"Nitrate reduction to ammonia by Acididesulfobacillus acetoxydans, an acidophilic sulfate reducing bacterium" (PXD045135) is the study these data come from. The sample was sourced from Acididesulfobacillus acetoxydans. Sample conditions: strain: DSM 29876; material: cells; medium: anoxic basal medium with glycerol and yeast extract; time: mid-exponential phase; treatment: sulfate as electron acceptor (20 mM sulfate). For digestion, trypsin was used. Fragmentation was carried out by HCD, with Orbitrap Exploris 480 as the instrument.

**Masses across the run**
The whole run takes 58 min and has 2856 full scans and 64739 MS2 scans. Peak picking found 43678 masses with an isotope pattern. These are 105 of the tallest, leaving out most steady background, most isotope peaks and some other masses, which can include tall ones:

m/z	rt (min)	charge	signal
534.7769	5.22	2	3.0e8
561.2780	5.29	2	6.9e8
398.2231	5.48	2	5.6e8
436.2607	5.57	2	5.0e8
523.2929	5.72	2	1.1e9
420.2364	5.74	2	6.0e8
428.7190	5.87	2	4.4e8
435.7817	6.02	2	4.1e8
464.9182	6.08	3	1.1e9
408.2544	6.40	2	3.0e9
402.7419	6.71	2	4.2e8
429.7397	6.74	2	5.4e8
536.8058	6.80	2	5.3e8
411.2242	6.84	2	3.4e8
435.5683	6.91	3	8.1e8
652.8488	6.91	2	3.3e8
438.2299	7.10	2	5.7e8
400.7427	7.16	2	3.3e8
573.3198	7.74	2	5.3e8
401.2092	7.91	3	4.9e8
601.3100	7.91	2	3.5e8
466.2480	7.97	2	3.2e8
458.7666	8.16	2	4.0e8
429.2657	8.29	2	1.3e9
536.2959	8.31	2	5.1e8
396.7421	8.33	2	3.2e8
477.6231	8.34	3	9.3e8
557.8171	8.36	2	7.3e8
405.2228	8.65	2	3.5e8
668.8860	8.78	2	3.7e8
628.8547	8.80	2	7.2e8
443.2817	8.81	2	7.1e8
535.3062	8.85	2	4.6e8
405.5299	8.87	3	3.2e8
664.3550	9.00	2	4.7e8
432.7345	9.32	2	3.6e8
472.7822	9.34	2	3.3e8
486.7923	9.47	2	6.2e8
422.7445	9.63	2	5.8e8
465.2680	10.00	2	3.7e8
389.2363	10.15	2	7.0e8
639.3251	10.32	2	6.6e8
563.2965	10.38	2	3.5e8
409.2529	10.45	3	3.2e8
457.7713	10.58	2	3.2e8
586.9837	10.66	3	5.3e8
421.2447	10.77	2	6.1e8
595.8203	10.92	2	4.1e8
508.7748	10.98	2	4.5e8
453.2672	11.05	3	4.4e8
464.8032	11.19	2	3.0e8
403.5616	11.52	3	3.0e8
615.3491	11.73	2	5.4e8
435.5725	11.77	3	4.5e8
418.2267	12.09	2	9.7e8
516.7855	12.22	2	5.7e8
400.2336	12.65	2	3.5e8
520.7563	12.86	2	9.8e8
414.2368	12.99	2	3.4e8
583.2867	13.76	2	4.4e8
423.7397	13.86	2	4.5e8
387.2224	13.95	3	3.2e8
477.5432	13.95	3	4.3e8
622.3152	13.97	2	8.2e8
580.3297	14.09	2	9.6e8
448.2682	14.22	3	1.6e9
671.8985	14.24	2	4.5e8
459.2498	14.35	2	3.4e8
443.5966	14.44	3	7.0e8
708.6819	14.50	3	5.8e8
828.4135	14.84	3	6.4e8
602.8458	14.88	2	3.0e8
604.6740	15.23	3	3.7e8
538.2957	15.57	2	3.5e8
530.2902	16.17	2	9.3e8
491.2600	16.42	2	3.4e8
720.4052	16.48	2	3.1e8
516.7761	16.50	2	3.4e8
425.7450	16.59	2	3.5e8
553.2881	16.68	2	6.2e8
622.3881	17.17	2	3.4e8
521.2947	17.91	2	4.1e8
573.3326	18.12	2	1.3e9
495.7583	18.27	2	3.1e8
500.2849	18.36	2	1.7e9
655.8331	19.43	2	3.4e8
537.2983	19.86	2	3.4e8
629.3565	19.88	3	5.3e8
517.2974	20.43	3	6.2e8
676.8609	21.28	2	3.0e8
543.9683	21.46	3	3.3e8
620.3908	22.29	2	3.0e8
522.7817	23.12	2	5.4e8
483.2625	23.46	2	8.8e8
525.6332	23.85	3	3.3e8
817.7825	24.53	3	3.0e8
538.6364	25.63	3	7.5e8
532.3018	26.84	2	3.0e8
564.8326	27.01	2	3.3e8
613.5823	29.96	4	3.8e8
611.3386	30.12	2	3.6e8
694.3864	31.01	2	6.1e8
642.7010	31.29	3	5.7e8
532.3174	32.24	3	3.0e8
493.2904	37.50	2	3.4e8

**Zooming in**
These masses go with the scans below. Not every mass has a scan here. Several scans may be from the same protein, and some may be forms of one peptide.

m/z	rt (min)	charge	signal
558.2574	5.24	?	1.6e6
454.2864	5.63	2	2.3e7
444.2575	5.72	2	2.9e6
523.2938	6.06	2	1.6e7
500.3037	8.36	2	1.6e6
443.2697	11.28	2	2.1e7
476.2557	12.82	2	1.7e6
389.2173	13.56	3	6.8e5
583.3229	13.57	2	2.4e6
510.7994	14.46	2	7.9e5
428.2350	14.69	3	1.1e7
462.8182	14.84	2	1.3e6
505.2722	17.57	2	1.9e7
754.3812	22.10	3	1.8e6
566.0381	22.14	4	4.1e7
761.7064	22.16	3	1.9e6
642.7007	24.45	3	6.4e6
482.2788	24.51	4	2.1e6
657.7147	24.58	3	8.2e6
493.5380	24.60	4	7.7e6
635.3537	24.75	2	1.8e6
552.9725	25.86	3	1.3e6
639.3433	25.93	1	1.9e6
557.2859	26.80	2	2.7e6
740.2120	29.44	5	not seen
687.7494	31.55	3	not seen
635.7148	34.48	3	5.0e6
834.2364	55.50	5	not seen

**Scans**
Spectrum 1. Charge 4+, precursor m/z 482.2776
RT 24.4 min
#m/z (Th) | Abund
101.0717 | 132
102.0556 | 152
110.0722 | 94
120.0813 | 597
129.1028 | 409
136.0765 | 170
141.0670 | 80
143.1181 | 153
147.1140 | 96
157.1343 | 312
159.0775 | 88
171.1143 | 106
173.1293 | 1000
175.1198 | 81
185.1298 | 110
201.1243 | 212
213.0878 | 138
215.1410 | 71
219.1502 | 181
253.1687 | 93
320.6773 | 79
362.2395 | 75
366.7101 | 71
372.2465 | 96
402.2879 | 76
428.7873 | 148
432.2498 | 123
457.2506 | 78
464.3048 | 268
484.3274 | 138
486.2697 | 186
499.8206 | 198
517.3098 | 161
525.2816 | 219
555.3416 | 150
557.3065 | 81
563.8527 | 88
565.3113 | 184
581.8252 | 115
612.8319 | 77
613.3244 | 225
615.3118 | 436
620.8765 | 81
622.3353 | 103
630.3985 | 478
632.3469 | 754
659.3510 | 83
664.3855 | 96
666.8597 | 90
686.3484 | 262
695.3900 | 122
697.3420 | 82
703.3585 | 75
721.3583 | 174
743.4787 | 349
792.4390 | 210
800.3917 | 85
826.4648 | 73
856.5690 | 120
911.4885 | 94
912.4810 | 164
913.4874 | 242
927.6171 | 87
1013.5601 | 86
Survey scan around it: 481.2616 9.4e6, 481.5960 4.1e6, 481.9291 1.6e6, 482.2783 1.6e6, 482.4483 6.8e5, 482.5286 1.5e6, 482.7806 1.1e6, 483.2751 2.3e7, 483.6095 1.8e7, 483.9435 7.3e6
Interpretation: LRSEEANQAALLLDRVK
Posterior probability: 0.99
Other candidates: none found
From: 5-dehydro-4-deoxy-D-glucuronate isomerase (DEACI_0482, A0A8S0WA91)
Peaks accounted for:
ion	m/z
y1+	147.1140
y3+	402.2879
y4+	517.3098
y5+	630.3985
y6+	743.4787
y6++	372.2465
y7+	856.5690
y7++	428.7873
y8+	927.6171
y8++	464.3048
y9++	499.8206
y10++	563.8527
y11++	620.8765
b4+	486.2697
b5+	615.3118
b6+	686.3484
b7+	800.3917
y1-H2O+	129.1028
y10-NH3++	555.3416
b2-NH3+	253.1687
immonium Q	101.0717
immonium E	102.0556

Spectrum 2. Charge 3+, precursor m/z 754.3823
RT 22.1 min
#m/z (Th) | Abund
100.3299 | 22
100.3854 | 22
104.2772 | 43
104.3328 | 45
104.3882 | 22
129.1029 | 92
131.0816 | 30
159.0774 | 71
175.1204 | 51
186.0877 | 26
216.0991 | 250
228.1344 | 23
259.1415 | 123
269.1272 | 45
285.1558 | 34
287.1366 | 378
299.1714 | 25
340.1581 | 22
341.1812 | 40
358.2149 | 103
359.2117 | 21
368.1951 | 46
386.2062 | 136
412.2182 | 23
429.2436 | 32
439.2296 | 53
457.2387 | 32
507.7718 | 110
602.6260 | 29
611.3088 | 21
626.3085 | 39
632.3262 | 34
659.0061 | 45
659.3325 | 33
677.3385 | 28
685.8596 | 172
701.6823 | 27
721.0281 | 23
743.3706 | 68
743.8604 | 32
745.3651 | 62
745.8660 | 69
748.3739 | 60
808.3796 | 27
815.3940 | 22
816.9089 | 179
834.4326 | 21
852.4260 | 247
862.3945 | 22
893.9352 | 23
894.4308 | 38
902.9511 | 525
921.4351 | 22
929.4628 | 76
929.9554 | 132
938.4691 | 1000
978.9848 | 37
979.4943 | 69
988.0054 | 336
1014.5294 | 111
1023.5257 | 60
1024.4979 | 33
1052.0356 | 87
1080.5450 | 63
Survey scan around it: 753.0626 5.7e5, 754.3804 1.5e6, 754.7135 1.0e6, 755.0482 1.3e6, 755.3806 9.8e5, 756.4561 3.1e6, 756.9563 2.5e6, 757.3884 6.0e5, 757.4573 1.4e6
Interpretation: TGGAVATAFDQIDKAPEERER
Posterior probability: 0.99
Other candidates: none found
From: Elongation factor Tu (tuf, A0A8S0W6T7)
Peaks accounted for:
ion	m/z
y1+	175.1204
y8++	507.7718
y11++	685.8596
y12++	743.3706
y13++	816.9089
y14++	852.4260
y15++	902.9511
y16++	938.4691
y17++	988.0054
y18++	1023.5257
y19++	1052.0356
y20++	1080.5450
b2+	159.0774
b3+	216.0991
b4+	287.1366
b5+	386.2062
b6+	457.2387
b19++	979.4943
y15-NH3++	894.4308
y16-H2O++	929.4628
y16-NH3++	929.9554
b4-H2O+	269.1272
b5-H2O+	368.1951
b6-H2O+	439.2296
a2+	131.0816
a4+	259.1415
p-H2O+++	748.3739
int GGA	186.0877
int GAV	228.1344
int GGAV	285.1558
int GAVA	299.1714

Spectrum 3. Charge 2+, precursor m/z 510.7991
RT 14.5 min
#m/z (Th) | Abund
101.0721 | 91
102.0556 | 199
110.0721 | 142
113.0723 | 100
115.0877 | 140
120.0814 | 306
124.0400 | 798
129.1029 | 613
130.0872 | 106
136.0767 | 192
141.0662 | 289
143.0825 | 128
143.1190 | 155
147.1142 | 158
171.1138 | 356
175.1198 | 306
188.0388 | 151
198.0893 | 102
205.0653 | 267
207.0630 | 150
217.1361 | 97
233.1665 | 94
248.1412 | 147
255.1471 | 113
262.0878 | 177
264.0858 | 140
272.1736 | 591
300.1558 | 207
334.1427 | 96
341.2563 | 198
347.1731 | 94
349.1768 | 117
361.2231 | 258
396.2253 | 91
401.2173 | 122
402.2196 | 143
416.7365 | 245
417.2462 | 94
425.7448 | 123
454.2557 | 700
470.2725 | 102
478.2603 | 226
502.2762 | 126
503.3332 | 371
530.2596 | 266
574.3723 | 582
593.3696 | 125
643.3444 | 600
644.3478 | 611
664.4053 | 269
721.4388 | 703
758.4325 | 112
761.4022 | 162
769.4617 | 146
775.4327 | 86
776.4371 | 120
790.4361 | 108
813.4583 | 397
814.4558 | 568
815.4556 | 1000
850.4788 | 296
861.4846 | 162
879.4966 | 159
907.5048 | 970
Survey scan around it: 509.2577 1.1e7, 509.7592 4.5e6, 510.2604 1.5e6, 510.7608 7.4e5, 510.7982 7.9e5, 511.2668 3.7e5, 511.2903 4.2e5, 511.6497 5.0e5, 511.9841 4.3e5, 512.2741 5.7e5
Interpretation: IGEFASKLR
Posterior probability: 0.99
Other candidates: none found
From: 5-dehydro-4-deoxy-D-glucuronate isomerase (DEACI_0482, A0A8S0WA91)
Peaks accounted for:
ion	m/z
y1+	175.1198
y4+	503.3332
y5+	574.3723
y6+	721.4388
y6++	361.2231
y7+	850.4788
y7++	425.7448
y8+	907.5048
y8++	454.2557
b2+	171.1138
b3+	300.1558
y7-H2O++	416.7365
a2+	143.1190
int GEF	334.1427
immonium E	102.0556
immonium F	120.0814
Likely also present: GM[Oxidation]GILEEPR (2+, m/z 509.26): b2+ 205.0653, b3+ 262.0878, y2+ 272.1736, y3+ 401.2173, y4+ 530.2596, y5+ 643.3444

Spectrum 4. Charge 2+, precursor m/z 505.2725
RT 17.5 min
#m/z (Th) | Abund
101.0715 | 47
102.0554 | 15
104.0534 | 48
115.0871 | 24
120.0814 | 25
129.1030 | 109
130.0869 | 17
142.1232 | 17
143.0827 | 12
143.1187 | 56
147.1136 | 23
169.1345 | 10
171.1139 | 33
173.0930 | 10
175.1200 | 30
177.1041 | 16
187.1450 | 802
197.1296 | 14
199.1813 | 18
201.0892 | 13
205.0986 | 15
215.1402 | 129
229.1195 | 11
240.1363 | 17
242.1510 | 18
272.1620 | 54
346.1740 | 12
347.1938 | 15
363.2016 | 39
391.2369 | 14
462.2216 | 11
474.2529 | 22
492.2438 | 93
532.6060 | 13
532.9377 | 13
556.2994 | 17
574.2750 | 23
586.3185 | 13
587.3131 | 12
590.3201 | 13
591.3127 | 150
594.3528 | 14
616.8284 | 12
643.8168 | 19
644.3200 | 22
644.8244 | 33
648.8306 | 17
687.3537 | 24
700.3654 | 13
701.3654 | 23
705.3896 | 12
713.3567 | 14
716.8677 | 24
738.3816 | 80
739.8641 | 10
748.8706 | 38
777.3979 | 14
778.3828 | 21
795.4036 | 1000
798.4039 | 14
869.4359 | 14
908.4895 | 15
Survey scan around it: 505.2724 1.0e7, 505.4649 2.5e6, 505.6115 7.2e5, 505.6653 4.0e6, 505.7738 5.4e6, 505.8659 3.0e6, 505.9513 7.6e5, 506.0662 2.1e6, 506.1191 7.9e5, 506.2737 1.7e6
Interpretation: TIGFVETSR
Posterior probability: 0.99
Other candidates: none found
From: CobQ/CobB/MinD/ParA nucleotide binding domain protein (DEACI_4121, A0A8S0W5M2)
Peaks accounted for:
ion	m/z
y1+	175.1200
y3+	363.2016
y4+	492.2438
y5+	591.3127
y6+	738.3816
y7+	795.4036
y8+	908.4895
b2+	215.1402
b3+	272.1620
y3-NH3+	346.1740
y7-H2O+	777.3979
y7-NH3+	778.3828
b2-H2O+	197.1296
a2+	187.1450
int IG-CO	143.1187
int IG	171.1139
int GF-CO	177.1041
int GF	205.0986
int VE	229.1195
immonium E	102.0554
immonium F	120.0814

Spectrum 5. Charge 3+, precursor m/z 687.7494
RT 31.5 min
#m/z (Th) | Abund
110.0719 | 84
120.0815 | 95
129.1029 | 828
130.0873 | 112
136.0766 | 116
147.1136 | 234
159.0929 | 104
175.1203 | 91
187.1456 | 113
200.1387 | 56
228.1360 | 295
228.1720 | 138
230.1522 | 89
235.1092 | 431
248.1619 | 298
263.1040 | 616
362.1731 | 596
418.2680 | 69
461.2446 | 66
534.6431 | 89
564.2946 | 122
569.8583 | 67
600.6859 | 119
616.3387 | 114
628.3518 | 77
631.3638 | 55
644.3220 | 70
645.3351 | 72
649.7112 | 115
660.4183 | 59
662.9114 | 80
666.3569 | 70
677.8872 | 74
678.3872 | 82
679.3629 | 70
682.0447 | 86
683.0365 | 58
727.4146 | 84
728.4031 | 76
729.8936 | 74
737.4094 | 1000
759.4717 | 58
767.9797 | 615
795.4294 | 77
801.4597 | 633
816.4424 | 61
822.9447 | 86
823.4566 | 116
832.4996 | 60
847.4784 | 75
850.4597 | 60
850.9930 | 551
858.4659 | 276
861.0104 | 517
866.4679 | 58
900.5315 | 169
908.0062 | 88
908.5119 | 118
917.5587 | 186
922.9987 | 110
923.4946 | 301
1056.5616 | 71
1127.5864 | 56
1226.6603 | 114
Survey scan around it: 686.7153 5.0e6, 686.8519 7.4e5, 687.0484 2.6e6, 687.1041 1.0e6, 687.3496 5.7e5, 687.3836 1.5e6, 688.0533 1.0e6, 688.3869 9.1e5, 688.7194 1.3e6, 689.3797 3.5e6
Interpretation: LNIGEPISVPIIQDLKRR
Posterior probability: 0.90
Other candidates: none found
From: CobQ/CobB/MinD/ParA nucleotide binding domain protein (DEACI_4121, A0A8S0W5M2)
Peaks accounted for:
ion	m/z
y1+	175.1203
y9++	569.8583
y11++	662.9114
y13++	767.9797
y14++	832.4996
y15++	861.0104
y16++	917.5587
b2+	228.1360
y13-NH3++	759.4717
a2+	200.1387

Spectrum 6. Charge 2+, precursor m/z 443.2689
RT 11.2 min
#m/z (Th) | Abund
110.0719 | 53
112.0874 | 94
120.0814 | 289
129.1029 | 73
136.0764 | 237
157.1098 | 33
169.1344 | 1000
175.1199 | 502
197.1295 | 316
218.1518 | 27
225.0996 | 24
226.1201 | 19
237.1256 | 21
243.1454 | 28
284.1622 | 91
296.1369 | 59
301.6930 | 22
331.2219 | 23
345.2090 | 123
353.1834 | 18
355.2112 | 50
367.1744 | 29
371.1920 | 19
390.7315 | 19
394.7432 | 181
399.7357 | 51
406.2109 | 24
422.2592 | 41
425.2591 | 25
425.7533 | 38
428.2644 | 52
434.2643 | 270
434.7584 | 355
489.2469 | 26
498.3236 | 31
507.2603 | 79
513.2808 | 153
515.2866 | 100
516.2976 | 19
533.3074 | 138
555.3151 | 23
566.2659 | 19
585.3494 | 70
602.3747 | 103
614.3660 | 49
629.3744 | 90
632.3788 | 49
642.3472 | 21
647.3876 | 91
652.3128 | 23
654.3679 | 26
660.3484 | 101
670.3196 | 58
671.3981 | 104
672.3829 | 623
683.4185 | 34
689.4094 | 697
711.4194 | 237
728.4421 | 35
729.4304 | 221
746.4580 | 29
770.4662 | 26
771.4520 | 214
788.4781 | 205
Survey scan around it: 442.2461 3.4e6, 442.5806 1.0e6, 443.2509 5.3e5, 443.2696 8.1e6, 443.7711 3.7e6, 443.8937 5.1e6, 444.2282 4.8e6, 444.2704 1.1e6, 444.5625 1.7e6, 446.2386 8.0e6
Interpretation: TLGRVPSR
Posterior probability: 0.95
Other candidates: none found
From: CO dehydrogenase flavoprotein-like, FAD-binding, subdomain 2 (DEACI_2798, A0A8S0WAE5)
Peaks accounted for:
ion	m/z
y1+	175.1199
y6+	671.3981
b4+	428.2644
b7+	711.4194
y1-H2O+	157.1098
y6-NH3+	654.3679
b2-H2O+	197.1295
a7+	683.4185
p-H2O++	434.2643
p-NH3++	434.7584
int VPS	284.1622
immonium R-NH3	112.0874
Likely also present: NKYTYFASHAK (3+, m/z 443.89): y2+ 218.1518, b2+ 243.1454, y3+ 355.2112, b3+ 406.2109, b4+ 507.2603, y5+ 513.2808, y6+ 660.3484, b5+ 670.3196

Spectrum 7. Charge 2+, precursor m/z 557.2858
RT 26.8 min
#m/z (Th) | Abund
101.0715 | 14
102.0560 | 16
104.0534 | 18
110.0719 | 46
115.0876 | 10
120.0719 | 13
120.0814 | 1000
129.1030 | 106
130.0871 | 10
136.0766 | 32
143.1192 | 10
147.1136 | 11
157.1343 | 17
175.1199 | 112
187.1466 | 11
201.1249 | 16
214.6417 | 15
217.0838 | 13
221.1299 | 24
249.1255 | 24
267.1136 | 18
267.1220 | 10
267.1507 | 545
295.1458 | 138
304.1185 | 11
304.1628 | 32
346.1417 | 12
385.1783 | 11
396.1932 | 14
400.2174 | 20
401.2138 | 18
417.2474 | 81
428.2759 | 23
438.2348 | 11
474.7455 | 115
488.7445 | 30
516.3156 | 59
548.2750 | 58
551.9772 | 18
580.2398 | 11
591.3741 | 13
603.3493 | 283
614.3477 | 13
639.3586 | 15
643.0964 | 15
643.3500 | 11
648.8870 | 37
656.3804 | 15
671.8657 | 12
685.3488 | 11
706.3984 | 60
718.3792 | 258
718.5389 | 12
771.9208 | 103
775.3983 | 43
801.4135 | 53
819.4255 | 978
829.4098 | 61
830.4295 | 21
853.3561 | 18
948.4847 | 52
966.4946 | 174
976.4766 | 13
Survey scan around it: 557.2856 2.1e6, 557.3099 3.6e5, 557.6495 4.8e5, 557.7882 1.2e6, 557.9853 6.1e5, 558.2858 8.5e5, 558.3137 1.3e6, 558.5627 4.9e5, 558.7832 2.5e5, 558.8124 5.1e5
Interpretation: FFTDSVLER
Posterior probability: 0.99
Other candidates: none found
From: UDP-N-acetylmuramate--L-alanine ligase (murC, A0A8S0W226)
Peaks accounted for:
ion	m/z
y1+	175.1199
y2+	304.1628
y3+	417.2474
y4+	516.3156
y5+	603.3493
y6+	718.3792
y7+	819.4255
y8+	966.4946
b2+	295.1458
b3+	396.1932
y3-NH3+	400.2174
y7-H2O+	801.4135
y7-H2O++	401.2138
y8-H2O+	948.4847
y8-H2O++	474.7455
b5-H2O+	580.2398
a2+	267.1507
p-H2O++	548.2750
int TD	217.0838
int FT-CO	221.1299
int FT	249.1255
immonium E	102.0560
immonium F	120.0814

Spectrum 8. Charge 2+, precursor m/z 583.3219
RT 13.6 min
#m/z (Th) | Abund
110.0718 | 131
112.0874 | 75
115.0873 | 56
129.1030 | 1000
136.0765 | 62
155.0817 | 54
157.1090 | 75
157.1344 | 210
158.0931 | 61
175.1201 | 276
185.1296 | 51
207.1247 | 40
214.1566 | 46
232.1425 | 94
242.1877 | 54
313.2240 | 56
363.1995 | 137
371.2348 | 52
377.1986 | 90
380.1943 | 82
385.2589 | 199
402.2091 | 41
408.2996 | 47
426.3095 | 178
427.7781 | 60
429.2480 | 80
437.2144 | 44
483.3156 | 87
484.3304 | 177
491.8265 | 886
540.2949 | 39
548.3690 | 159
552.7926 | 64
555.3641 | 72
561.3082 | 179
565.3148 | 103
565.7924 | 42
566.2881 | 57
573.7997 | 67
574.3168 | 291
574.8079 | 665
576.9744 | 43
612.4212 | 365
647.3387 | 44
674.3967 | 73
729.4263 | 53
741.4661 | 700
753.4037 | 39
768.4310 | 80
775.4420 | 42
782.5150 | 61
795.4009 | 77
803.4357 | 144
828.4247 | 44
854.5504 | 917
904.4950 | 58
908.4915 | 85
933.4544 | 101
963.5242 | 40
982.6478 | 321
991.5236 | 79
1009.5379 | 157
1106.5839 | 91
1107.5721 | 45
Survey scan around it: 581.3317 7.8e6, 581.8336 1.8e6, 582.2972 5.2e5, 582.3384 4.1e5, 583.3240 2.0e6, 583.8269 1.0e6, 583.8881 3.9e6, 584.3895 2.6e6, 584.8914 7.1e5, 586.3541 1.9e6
Against scan 4, the neutral mass is about 156.10 Da heavier. Shared peaks include that scan's y1+, y3+, y7+ and y8+. Moved by the same mass: that scan's b2+ to 371.2348 (b3+ here).
Interpretation: RTIGFVETSR
Posterior probability: 0.99
Other candidates: none found
From: CobQ/CobB/MinD/ParA nucleotide binding domain protein (DEACI_4121, A0A8S0W5M2)
Peaks accounted for:
ion	m/z
y1+	175.1201
y3+	363.1995
y7+	795.4009
y8+	908.4915
y9+	1009.5379
b3+	371.2348
b6+	674.3967
b7+	803.4357
b8+	904.4950
b9+	991.5236
y1-H2O+	157.1090
y1-NH3+	158.0931
a9+	963.5242
p-H2O++	574.3168
p-NH3++	574.8079
immonium R-NH3	112.0874
Likely also present: AIKLEKVPLR (2+, m/z 583.89): b2+ 185.1296, b3+ 313.2240, y3+ 385.2589, b4+ 426.3095, y5+ 612.4212, y6+ 741.4661, b7+ 782.5150, y7+ 854.5504, y8+ 982.6478

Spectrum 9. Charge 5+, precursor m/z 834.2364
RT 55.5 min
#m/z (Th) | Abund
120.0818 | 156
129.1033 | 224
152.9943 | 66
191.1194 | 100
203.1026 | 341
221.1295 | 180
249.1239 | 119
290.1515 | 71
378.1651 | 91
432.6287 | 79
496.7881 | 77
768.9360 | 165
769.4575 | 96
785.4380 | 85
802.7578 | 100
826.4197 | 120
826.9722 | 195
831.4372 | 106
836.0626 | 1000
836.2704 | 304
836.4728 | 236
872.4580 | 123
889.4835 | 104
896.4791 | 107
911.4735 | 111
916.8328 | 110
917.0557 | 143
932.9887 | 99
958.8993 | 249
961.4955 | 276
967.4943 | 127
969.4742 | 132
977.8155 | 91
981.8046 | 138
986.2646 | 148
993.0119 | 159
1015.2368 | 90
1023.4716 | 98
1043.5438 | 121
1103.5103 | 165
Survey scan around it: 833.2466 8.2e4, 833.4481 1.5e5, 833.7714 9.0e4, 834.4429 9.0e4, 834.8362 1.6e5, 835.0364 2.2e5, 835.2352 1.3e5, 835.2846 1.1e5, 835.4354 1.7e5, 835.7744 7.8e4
Interpretation: no peptide assigned

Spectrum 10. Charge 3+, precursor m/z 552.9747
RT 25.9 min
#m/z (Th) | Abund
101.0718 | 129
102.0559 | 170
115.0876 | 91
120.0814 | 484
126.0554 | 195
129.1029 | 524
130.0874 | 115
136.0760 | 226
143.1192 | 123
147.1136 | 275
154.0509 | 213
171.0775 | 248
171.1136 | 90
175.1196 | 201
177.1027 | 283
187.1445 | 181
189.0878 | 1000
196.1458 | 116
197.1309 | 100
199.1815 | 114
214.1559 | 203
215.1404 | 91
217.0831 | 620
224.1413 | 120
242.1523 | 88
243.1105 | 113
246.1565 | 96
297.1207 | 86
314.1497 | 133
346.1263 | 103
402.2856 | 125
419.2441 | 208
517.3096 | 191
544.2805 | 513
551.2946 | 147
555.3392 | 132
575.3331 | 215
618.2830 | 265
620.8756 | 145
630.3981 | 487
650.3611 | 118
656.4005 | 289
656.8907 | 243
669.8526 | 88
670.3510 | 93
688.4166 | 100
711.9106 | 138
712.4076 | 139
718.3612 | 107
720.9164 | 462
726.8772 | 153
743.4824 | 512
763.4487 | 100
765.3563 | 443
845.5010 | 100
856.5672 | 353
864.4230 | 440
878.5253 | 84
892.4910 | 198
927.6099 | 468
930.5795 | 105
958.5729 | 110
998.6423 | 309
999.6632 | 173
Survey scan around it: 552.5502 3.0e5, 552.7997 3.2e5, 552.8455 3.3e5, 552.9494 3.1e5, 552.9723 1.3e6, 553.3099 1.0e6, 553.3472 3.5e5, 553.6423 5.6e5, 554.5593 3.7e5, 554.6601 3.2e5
Compared with scan 1, the neutral mass is about 269.18 Da lighter. Recurring here: scan 1's y1+, y3+, y4+, y5+, y6+, y7+, y8+ and y11++. Moved by the same mass: that scan's b5+ to 346.1263 (b3+ here).
Interpretation: SEEANQAALLLDRVK
Posterior probability: 0.99
Other candidates: none found
From: 5-dehydro-4-deoxy-D-glucuronate isomerase (DEACI_0482, A0A8S0WA91)
Peaks accounted for:
ion	m/z
y1+	147.1136
y3+	402.2856
y4+	517.3096
y5+	630.3981
y6+	743.4824
y7+	856.5672
y8+	927.6099
y9+	998.6423
y11++	620.8756
y12++	656.4005
y13++	720.9164
b2+	217.0831
b3+	346.1263
y1-H2O+	129.1029
y1-NH3+	130.0874
y10-NH3++	555.3392
y13-H2O++	711.9106
y13-NH3++	712.4076
a2+	189.0878
int NQ	243.1105
int ANQ	314.1497
immonium Q	101.0718
immonium E	102.0559

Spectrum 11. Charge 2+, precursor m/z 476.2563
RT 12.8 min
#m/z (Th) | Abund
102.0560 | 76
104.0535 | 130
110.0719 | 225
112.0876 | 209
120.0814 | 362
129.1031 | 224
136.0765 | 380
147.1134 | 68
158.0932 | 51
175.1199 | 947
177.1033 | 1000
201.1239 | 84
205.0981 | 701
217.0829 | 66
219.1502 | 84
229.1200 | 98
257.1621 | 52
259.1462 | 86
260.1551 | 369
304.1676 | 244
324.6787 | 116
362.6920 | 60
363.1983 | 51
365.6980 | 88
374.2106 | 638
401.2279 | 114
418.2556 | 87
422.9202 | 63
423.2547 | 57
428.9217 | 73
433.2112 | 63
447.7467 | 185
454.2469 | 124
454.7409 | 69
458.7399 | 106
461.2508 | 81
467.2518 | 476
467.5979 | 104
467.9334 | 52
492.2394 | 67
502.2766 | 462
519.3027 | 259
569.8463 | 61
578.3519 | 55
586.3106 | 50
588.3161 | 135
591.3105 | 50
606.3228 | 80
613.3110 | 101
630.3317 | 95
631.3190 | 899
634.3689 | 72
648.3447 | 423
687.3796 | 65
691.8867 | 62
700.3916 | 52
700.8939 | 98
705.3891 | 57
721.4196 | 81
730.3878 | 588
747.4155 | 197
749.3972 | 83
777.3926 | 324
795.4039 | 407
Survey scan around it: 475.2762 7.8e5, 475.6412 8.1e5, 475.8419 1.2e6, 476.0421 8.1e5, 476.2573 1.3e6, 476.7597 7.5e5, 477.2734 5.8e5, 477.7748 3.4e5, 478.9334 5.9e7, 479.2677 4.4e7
Interpretation: GFVETSRR
Posterior probability: 0.99
Other candidates: none found
From: CobQ/CobB/MinD/ParA nucleotide binding domain protein (DEACI_4121, A0A8S0W5M2)
Peaks accounted for:
ion	m/z
y1+	175.1199
y3+	418.2556
y4+	519.3027
y4++	260.1551
y5+	648.3447
y5++	324.6787
y6+	747.4155
y6++	374.2106
y7++	447.7467
b2+	205.0981
b3+	304.1676
b4+	433.2112
b7+	777.3926
y1-NH3+	158.0932
y3-NH3+	401.2279
y4-NH3+	502.2766
y5-H2O+	630.3317
y5-NH3+	631.3190
y6-NH3+	730.3878
y6-NH3++	365.6980
a2+	177.1033
a7+	749.3972
p-H2O++	467.2518
int VE-CO	201.1239
int VE	229.1200
immonium E	102.0560
immonium R-NH3	112.0876
immonium F	120.0814

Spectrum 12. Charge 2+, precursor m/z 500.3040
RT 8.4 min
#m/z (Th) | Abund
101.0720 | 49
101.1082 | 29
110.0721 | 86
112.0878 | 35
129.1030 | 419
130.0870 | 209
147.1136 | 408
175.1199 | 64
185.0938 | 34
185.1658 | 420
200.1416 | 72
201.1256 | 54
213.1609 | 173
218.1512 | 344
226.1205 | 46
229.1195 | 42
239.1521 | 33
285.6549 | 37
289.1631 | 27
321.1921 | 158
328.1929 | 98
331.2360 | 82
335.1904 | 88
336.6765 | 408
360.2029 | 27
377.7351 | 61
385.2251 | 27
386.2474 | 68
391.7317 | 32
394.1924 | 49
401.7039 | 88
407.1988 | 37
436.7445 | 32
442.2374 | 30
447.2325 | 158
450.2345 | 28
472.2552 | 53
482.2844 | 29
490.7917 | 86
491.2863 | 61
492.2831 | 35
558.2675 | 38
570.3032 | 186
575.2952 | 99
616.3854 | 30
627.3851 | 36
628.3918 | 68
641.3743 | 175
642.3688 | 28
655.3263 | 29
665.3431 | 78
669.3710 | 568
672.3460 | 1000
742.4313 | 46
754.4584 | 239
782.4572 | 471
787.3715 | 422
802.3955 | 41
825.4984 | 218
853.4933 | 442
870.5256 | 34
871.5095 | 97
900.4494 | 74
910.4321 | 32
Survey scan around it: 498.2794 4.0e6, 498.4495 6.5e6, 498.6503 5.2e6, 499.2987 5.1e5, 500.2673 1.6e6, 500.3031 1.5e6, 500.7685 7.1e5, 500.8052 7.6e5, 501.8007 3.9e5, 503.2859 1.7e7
Interpretation: VERGQVLAK
Posterior probability: 0.99
Other candidates: none found
From: Elongation factor Tu (tuf, A0A8S0W6T7)
Peaks accounted for:
ion	m/z
y1+	147.1136
y2+	218.1512
y3+	331.2360
y7++	386.2474
b2+	229.1195
b3+	385.2251
b5+	570.3032
b5++	285.6549
b6+	669.3710
b6++	335.1904
b7+	782.4572
b7++	391.7317
b8+	853.4933
y1-H2O+	129.1030
y1-NH3+	130.0870
y2-H2O+	200.1416
y7-NH3+	754.4584
y7-NH3++	377.7351
a2+	201.1256
a6+	641.3743
a8+	825.4984
immonium Q	101.0720
immonium K	101.1082
immonium R-NH3	112.0878

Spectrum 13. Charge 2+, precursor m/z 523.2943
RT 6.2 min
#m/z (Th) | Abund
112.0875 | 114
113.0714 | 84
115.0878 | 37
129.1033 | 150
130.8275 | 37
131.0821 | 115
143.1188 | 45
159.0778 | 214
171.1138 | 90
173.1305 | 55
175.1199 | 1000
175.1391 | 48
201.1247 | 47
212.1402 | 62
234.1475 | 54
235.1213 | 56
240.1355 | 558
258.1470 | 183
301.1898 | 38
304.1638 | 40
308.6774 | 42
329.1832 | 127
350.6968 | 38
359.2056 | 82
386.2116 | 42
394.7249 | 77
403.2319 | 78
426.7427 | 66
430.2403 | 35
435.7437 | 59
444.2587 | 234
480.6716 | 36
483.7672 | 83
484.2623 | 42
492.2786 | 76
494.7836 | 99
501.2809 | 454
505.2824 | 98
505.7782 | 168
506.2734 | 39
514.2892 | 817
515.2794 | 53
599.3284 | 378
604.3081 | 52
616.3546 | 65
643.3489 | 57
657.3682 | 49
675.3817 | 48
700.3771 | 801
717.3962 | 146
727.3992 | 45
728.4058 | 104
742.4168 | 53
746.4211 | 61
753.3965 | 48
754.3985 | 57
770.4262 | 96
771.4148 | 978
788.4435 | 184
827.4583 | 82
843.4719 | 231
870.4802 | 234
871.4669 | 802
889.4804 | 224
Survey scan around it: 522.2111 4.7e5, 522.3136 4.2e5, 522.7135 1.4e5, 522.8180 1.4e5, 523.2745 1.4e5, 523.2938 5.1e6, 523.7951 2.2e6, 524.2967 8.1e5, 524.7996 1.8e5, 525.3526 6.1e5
Interpretation: GTVATGRVER
Posterior probability: 0.99
Other candidates: none found
From: Elongation factor Tu (tuf, A0A8S0W6T7)
Peaks accounted for:
ion	m/z
y1+	175.1199
y2+	304.1638
y3+	403.2319
y5+	616.3546
y5++	308.6774
y6+	717.3962
y6++	359.2056
y7+	788.4435
y7++	394.7249
y8++	444.2587
y9++	494.7836
b2+	159.0778
b3+	258.1470
b4+	329.1832
b7+	643.3489
b8+	742.4168
b9+	871.4669
y5-NH3+	599.3284
y6-NH3+	700.3771
y6-NH3++	350.6968
y7-H2O+	770.4262
y7-NH3+	771.4148
y7-NH3++	386.2116
y8-NH3+	870.4802
y8-NH3++	435.7437
b3-H2O+	240.1355
a2+	131.0821
a4+	301.1898
a9+	843.4719
p-H2O++	514.2892
int VA-CO	143.1188
int VA	171.1138
int TV-CO	173.1305
int TV	201.1247
immonium R-NH3	112.0875

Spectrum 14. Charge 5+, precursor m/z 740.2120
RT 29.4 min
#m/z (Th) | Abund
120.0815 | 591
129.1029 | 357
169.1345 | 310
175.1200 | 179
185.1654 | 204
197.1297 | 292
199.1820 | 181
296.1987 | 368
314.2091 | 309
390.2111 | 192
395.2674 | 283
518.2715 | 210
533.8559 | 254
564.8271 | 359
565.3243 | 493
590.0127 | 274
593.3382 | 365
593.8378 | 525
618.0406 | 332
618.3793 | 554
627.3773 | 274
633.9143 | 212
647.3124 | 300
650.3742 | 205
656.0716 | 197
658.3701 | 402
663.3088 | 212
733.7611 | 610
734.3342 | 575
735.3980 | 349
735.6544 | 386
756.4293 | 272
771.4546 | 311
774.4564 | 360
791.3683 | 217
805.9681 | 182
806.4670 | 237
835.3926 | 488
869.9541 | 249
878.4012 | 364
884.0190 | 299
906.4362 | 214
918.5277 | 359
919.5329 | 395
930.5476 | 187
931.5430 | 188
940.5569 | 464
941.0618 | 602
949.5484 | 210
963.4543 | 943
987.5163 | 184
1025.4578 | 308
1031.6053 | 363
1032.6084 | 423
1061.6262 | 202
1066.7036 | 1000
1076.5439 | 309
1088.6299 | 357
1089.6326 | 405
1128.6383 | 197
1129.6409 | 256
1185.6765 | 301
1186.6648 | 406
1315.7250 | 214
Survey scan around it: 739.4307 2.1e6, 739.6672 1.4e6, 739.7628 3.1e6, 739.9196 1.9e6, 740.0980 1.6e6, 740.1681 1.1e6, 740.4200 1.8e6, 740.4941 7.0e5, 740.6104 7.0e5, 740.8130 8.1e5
Interpretation: no confident match
Several fragments fit a peptide of similar m/z: RPIGSFIFLGPTGVGKTELAR (3+, m/z 739.43): y1+ 175.1200, b6+ 658.3701, b7+ 771.4546, b9+ 1031.6053, b10+ 1088.6299, y11+ 1128.6383, b11+ 1185.6765

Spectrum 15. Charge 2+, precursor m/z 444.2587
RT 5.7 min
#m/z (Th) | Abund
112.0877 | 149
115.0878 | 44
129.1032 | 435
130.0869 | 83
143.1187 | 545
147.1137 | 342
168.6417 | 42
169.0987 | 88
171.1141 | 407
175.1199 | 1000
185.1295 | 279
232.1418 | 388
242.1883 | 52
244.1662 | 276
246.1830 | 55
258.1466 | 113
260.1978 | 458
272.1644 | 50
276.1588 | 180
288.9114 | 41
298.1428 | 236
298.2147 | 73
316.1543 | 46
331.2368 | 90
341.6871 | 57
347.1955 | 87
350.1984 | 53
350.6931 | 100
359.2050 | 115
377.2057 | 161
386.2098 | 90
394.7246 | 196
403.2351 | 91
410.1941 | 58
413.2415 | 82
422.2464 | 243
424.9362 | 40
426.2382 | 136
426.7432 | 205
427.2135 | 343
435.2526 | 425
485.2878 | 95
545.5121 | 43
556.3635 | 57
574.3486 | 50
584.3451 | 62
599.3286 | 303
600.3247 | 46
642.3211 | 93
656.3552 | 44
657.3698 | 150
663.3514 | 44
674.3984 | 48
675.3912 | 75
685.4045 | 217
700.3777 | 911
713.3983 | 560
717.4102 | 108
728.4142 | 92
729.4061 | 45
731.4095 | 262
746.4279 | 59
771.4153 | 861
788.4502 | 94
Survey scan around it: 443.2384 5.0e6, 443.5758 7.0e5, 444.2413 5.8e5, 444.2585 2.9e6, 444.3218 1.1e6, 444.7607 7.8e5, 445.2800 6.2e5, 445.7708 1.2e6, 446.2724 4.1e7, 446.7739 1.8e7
Against scan 13, this peptide measures about 158.07 Da lighter. Shared peaks include scan 13's y1+, y3+, y6+, y6++, y7+ and y7++. Moved by the same mass: scan 13's b4+ to 171.1141 (b2+ here), b7+ to 485.2878 (b5+ here), b8+ to 584.3451 (b6+ here), b9+ to 713.3983 (b7+ here).
Interpretation: VATGRVER
Posterior probability: 0.98
Other candidates: none found
From: Elongation factor Tu (tuf, A0A8S0W6T7)
Peaks accounted for:
ion	m/z
y1+	175.1199
y3+	403.2351
y6+	717.4102
y6++	359.2050
y7+	788.4502
y7++	394.7246
b2+	171.1141
b3+	272.1644
b5+	485.2878
b6+	584.3451
b7+	713.3983
y3-NH3+	386.2098
y5-NH3+	599.3286
y6-NH3+	700.3777
y6-H2O++	350.1984
y6-NH3++	350.6931
y7-NH3+	771.4153
a2+	143.1187
a3+	244.1662
a6+	556.3635
a7+	685.4045
p-H2O++	435.2526
immonium R-NH3	112.0877

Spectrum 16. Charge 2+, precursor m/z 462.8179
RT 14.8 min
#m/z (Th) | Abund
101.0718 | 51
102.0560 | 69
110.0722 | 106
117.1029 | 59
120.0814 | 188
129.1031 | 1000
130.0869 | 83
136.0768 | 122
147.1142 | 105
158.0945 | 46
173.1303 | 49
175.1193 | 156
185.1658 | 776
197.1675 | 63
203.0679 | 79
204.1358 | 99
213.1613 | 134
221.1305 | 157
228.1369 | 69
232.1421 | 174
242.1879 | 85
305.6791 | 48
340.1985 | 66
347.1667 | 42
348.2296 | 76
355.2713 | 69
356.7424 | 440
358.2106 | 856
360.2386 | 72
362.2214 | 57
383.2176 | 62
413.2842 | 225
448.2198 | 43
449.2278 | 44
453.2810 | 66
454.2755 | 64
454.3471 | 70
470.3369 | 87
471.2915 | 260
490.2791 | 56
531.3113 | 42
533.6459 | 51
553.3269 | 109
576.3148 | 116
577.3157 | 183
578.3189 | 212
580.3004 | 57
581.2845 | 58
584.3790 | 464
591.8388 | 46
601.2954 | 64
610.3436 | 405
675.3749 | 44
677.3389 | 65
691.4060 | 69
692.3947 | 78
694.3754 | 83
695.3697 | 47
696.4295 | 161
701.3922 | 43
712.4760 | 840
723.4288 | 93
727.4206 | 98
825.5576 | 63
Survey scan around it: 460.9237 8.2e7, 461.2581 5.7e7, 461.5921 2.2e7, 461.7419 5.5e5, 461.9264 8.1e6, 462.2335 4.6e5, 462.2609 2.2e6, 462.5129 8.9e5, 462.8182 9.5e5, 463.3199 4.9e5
Interpretation: VIKLLPGGK
Posterior probability: 0.99
Other candidates: none found
From: Activator of (R)-2-hydroxyglutaryl-CoA dehydratase (DEACI_1857, A0A8S0WNB9)
Peaks accounted for:
ion	m/z
y1+	147.1142
y2+	204.1358
y4+	358.2106
y5+	471.2915
y6+	584.3790
y7+	712.4760
y7++	356.7424
y8+	825.5576
y8++	413.2842
b2+	213.1613
b4+	454.3471
y1-H2O+	129.1031
y1-NH3+	130.0869
y4-H2O+	340.1985
y7-NH3++	348.2296
a2+	185.1658
int IK	242.1879
int IKL	355.2713

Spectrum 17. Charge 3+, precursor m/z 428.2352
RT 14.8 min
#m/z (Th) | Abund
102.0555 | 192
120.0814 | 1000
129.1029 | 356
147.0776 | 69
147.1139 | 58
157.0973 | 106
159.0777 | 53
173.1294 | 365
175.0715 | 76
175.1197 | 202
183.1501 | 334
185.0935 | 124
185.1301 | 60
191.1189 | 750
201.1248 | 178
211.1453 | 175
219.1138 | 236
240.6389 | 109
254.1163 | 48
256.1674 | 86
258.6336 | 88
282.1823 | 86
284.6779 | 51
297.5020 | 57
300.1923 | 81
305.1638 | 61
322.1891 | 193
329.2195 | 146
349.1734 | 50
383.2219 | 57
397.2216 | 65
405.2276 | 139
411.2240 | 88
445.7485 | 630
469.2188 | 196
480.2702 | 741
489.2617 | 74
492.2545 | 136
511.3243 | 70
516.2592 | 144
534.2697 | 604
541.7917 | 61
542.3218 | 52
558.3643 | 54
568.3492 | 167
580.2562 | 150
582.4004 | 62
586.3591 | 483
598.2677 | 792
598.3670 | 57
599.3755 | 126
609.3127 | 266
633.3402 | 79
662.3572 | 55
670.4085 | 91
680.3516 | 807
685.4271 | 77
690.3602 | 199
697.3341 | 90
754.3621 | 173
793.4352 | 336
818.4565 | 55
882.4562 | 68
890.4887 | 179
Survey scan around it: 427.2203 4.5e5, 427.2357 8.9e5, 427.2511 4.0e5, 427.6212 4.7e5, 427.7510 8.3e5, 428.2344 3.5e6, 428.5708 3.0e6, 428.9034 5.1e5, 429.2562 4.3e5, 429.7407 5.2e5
Interpretation: KTVVTGVEM[Oxidation]FR
Posterior probability: 0.99
Other candidates: none found
From: Elongation factor Tu (tuf, A0A8S0W6T7)
Peaks accounted for:
ion	m/z
y1+	175.1197
y2+	322.1891
y4+	598.2677
y5+	697.3341
y5++	349.1734
y6+	754.3621
b3+	329.2195
b6+	586.3591
b7+	685.4271
y2-NH3+	305.1638
y3-CH4SO+	405.2276
y4-CH4SO+	534.2697
y4-H2O+	580.2562
y5-CH4SO+	633.3402
y6-CH4SO+	690.3602
b5-H2O+	511.3243
b5-H2O++	256.1674
b6-H2O+	568.3492
b6-H2O++	284.6779
a6+	558.3643
int TVV-H2O	282.1823
int TVV	300.1923
immonium E	102.0555
immonium F	120.0814
Likely also present: AFSSPLAEPHAR (3+, m/z 428.22): b2+ 219.1138, y4+ 480.2702, y5+ 609.3127, y6+ 680.3516, y7+ 793.4352, y8+ 890.4887

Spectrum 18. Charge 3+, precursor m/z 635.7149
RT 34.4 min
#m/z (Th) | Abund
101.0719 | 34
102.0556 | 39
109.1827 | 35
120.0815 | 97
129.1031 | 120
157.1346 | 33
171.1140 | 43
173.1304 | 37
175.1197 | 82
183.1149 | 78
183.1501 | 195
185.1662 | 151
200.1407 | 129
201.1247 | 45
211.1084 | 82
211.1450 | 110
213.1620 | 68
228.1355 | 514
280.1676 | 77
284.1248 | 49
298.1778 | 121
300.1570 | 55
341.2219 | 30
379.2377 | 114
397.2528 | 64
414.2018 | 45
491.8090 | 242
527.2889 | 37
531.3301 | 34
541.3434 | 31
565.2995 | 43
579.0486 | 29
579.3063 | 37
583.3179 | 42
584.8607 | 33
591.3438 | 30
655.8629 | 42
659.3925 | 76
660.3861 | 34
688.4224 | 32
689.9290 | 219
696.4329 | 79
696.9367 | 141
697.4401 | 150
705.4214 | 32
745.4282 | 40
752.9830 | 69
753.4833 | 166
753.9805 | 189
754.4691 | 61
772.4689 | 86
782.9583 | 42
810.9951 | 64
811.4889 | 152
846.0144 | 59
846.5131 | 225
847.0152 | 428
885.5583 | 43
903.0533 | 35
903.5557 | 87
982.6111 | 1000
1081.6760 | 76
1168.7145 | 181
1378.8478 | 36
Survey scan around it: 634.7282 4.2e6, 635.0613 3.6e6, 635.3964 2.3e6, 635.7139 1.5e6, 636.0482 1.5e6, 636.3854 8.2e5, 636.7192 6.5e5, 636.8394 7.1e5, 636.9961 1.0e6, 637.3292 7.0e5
Against scan 5, this peptide measures about 156.10 Da lighter. Recurring here: scan 5's b2+ and y1+. Shifted by that mass, divided by the ion's charge: scan 5's y9++ to 491.8090 (y8++ here), y11++ to 584.8607 (y10++ here), y13++ to 689.9290 (y12++ here), y15++ to 782.9583 (y14++ here).
Interpretation: LNIGEPISVPIIQDLKR
Posterior probability: 0.99
Other candidates: none found
From: CobQ/CobB/MinD/ParA nucleotide binding domain protein (DEACI_4121, A0A8S0W5M2)
Peaks accounted for:
ion	m/z
y1+	175.1197
y4+	531.3301
y5+	659.3925
y6+	772.4689
y7+	885.5583
y8+	982.6111
y8++	491.8090
y9+	1081.6760
y9++	541.3434
y10+	1168.7145
y10++	584.8607
y12+	1378.8478
y12++	689.9290
y14++	782.9583
b2+	228.1355
b3+	341.2219
b5+	527.2889
y6-H2O+	754.4691
b2-NH3+	211.1084
a2+	200.1407
int IG	171.1140
int IS-CO	173.1304
int IS-H2O	183.1149
int PI-CO	183.1501
int IS	201.1247
int PI	211.1450
int PIS-H2O	280.1676
int GEP	284.1248
int PIS	298.1778
int IGE	300.1570
int NIGE	414.2018
immonium Q	101.0719
immonium E	102.0556

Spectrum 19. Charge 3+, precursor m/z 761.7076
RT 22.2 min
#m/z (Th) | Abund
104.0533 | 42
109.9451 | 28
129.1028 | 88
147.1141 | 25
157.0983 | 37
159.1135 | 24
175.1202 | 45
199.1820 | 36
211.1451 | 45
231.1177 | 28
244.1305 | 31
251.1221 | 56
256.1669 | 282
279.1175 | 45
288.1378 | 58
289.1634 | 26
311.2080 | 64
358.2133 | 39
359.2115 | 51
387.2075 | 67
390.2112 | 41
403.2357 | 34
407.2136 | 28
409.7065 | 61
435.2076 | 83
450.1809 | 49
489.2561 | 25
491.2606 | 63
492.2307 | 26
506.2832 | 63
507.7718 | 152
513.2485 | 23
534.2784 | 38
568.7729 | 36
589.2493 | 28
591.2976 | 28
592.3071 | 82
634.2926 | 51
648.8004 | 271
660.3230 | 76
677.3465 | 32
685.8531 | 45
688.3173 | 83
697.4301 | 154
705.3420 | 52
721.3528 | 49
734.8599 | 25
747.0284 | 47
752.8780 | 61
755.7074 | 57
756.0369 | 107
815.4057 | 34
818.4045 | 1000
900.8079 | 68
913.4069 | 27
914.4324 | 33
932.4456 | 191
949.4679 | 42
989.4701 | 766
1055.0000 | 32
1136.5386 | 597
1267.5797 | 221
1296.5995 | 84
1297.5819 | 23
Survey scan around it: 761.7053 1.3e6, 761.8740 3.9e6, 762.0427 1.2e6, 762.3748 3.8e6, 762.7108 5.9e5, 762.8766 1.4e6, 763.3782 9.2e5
Interpretation: TGGAVATAFDQIDKAPEERER with a sodium ion in place of a proton (+21.982 Da) (unlocalised)
Posterior probability: 0.35
Other candidates: none found
From: Elongation factor Tu (tuf, A0A8S0W6T7), if the peptide is right
Peaks accounted for:
ion	m/z
y1+	175.1202
y6+	815.4057
y8++	507.7718
y11++	685.8531
y16++	949.4679
b10+	913.4069
b15++	734.8599
b20++	1055.0000
y7-NH3++	435.2076
y11-NH3++	677.3465
b12-H2O+	1136.5386
p-H2O+++	755.7074
p-NH3+++	756.0369
int ATA	244.1305

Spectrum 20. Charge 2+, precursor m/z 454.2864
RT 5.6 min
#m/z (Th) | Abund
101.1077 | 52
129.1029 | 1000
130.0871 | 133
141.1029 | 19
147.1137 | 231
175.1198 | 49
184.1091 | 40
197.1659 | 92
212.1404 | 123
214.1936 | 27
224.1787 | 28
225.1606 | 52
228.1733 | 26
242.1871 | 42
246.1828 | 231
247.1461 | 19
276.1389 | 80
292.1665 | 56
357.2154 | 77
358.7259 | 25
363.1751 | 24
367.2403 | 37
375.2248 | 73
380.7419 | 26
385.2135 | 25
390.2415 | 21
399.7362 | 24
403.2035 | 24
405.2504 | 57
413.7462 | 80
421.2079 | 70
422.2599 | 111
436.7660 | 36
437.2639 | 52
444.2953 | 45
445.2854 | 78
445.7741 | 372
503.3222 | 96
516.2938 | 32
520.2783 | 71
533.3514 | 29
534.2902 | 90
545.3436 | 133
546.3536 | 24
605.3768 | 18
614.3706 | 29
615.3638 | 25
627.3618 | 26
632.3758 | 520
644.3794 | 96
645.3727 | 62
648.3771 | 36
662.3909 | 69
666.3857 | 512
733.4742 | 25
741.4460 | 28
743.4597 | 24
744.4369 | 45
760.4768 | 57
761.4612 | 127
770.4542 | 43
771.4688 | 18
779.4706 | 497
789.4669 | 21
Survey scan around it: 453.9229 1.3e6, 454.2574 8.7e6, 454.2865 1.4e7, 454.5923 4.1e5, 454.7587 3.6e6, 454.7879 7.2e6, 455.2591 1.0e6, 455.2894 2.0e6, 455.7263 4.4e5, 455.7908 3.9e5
Interpretation: KLYKEVK
Posterior probability: 0.99
Other candidates: none found
From: CobQ/CobB/MinD/ParA nucleotide binding domain protein (DEACI_4121, A0A8S0W5M2)
Peaks accounted for:
ion	m/z
y1+	147.1137
y2+	246.1828
y3+	375.2248
y4+	503.3222
y5+	666.3857
y6+	779.4706
y6++	390.2415
b2+	242.1871
b3+	405.2504
b4+	533.3514
b5+	662.3909
b6+	761.4612
y1-H2O+	129.1029
y1-NH3+	130.0871
y2-H2O+	228.1733
y3-H2O+	357.2154
y5-H2O+	648.3771
b2-H2O+	224.1787
b2-NH3+	225.1606
b5-H2O+	644.3794
b6-NH3+	744.4369
a1+	101.1077
a2+	214.1936
p-H2O++	445.2854
p-NH3++	445.7741
int YK	292.1665
int YKE	421.2079
int YKEV	520.2783

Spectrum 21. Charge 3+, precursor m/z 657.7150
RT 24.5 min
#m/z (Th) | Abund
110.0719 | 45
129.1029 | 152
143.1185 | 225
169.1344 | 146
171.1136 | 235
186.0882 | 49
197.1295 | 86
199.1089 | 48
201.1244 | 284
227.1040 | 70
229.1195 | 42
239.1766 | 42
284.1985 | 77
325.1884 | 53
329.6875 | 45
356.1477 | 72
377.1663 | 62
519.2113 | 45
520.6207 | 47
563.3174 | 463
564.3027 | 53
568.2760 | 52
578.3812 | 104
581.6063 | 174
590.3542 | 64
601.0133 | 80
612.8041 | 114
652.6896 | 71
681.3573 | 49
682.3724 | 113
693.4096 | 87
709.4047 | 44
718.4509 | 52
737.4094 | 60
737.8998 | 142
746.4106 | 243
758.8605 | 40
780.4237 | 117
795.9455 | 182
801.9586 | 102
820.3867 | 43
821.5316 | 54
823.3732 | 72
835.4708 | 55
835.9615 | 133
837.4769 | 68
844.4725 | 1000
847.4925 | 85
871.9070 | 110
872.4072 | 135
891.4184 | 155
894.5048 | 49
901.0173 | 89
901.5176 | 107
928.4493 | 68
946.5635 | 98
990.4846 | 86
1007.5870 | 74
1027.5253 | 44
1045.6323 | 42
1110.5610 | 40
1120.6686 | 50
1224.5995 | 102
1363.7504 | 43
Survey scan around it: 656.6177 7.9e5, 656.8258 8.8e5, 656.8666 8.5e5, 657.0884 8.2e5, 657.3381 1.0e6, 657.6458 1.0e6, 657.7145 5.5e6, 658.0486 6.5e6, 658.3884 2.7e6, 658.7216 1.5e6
Interpretation: GLLPVQNELWKDKFRK
Posterior probability: 0.99
Other candidates: none found
From: CobQ/CobB/MinD/ParA nucleotide binding domain protein (DEACI_4121, A0A8S0W5M2)
Peaks accounted for:
ion	m/z
y4+	578.3812
y5+	693.4096
y7+	1007.5870
y8+	1120.6686
y10+	1363.7504
y11++	746.4106
y12++	795.9455
y13++	844.4725
y13+++	563.3174
y14++	901.0173
y14+++	601.0133
b2+	171.1136
b3+	284.1985
y1-H2O+	129.1029
y11-H2O++	737.4094
y11-NH3++	737.8998
y13-H2O++	835.4708
y13-NH3++	835.9615
a2+	143.1185
int PV-CO	169.1344
int PV	197.1295
int PVQ	325.1884
int PVQNE	568.2760
int PVQNEL	681.3573
y14++ M+1	901.5176

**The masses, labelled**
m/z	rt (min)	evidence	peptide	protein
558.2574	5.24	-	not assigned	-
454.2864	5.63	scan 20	KLYKEVK	CobQ/CobB/MinD/ParA nucleotide binding domain protein (A0A8S0W5M2)
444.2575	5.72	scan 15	VATGRVER	tuf
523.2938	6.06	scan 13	GTVATGRVER	tuf
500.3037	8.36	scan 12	VERGQVLAK	tuf
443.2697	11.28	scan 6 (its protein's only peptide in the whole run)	TLGRVPSR	CO dehydrogenase flavoprotein-like, FAD-binding, subdomain 2 (A0A8S0WAE5) (rests on one peptide)
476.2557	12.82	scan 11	GFVETSRR	CobQ/CobB/MinD/ParA nucleotide binding domain protein (A0A8S0W5M2)
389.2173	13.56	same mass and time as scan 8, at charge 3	RTIGFVETSR	CobQ/CobB/MinD/ParA nucleotide binding domain protein (A0A8S0W5M2)
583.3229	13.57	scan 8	RTIGFVETSR	CobQ/CobB/MinD/ParA nucleotide binding domain protein (A0A8S0W5M2)
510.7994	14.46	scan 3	IGEFASKLR	5-dehydro-4-deoxy-D-glucuronate isomerase (A0A8S0WA91)
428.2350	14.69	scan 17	KTVVTGVEM[Oxidation]FR	tuf
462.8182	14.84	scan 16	VIKLLPGGK	Activator of (R)-2-hydroxyglutaryl-CoA dehydratase (A0A8S0WNB9)
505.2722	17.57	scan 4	TIGFVETSR	CobQ/CobB/MinD/ParA nucleotide binding domain protein (A0A8S0W5M2)
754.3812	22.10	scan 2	TGGAVATAFDQIDKAPEERER	tuf
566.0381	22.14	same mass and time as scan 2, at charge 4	TGGAVATAFDQIDKAPEERER	tuf
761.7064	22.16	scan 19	TGGAVATAFDQIDKAPEERER plus a sodium ion in place of a proton (+21.982 Da), site not determined (only a guess)	tuf, if the peptide is right
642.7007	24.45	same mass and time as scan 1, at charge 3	LRSEEANQAALLLDRVK	5-dehydro-4-deoxy-D-glucuronate isomerase (A0A8S0WA91)
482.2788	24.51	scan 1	LRSEEANQAALLLDRVK	5-dehydro-4-deoxy-D-glucuronate isomerase (A0A8S0WA91)
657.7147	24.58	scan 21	GLLPVQNELWKDKFRK	CobQ/CobB/MinD/ParA nucleotide binding domain protein (A0A8S0W5M2)
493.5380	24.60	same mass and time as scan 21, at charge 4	GLLPVQNELWKDKFRK	CobQ/CobB/MinD/ParA nucleotide binding domain protein (A0A8S0W5M2)
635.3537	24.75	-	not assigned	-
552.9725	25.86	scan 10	SEEANQAALLLDRVK	5-dehydro-4-deoxy-D-glucuronate isomerase (A0A8S0WA91)
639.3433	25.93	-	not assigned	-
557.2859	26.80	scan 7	FFTDSVLER	murC
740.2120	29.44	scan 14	not assigned	-
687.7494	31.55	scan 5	LNIGEPISVPIIQDLKRR	CobQ/CobB/MinD/ParA nucleotide binding domain protein (A0A8S0W5M2)
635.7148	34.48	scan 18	LNIGEPISVPIIQDLKR	CobQ/CobB/MinD/ParA nucleotide binding domain protein (A0A8S0W5M2)
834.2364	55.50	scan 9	not assigned	-

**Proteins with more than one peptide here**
- Scans 1, 3 and 10: 3 peptides of 5-dehydro-4-deoxy-D-glucuronate isomerase (DEACI_0482, A0A8S0WA91). These scans cover residues 284-307 of its 339 residues.
- Scans 2, 12, 13, 15 and 17: 5 peptides of Elongation factor Tu (tuf, A0A8S0W6T7). These scans cover residues 39-59, 230-239, 259-269 and 293-301 of its 400 residues. Scan 19 may belong here too.
- Scans 4, 5, 8, 11, 18, 20 and 21: 7 peptides of CobQ/CobB/MinD/ParA nucleotide binding domain protein (DEACI_4121, A0A8S0W5M2). These scans cover residues 115-125, 133-150 and 249-270 of its 274 residues.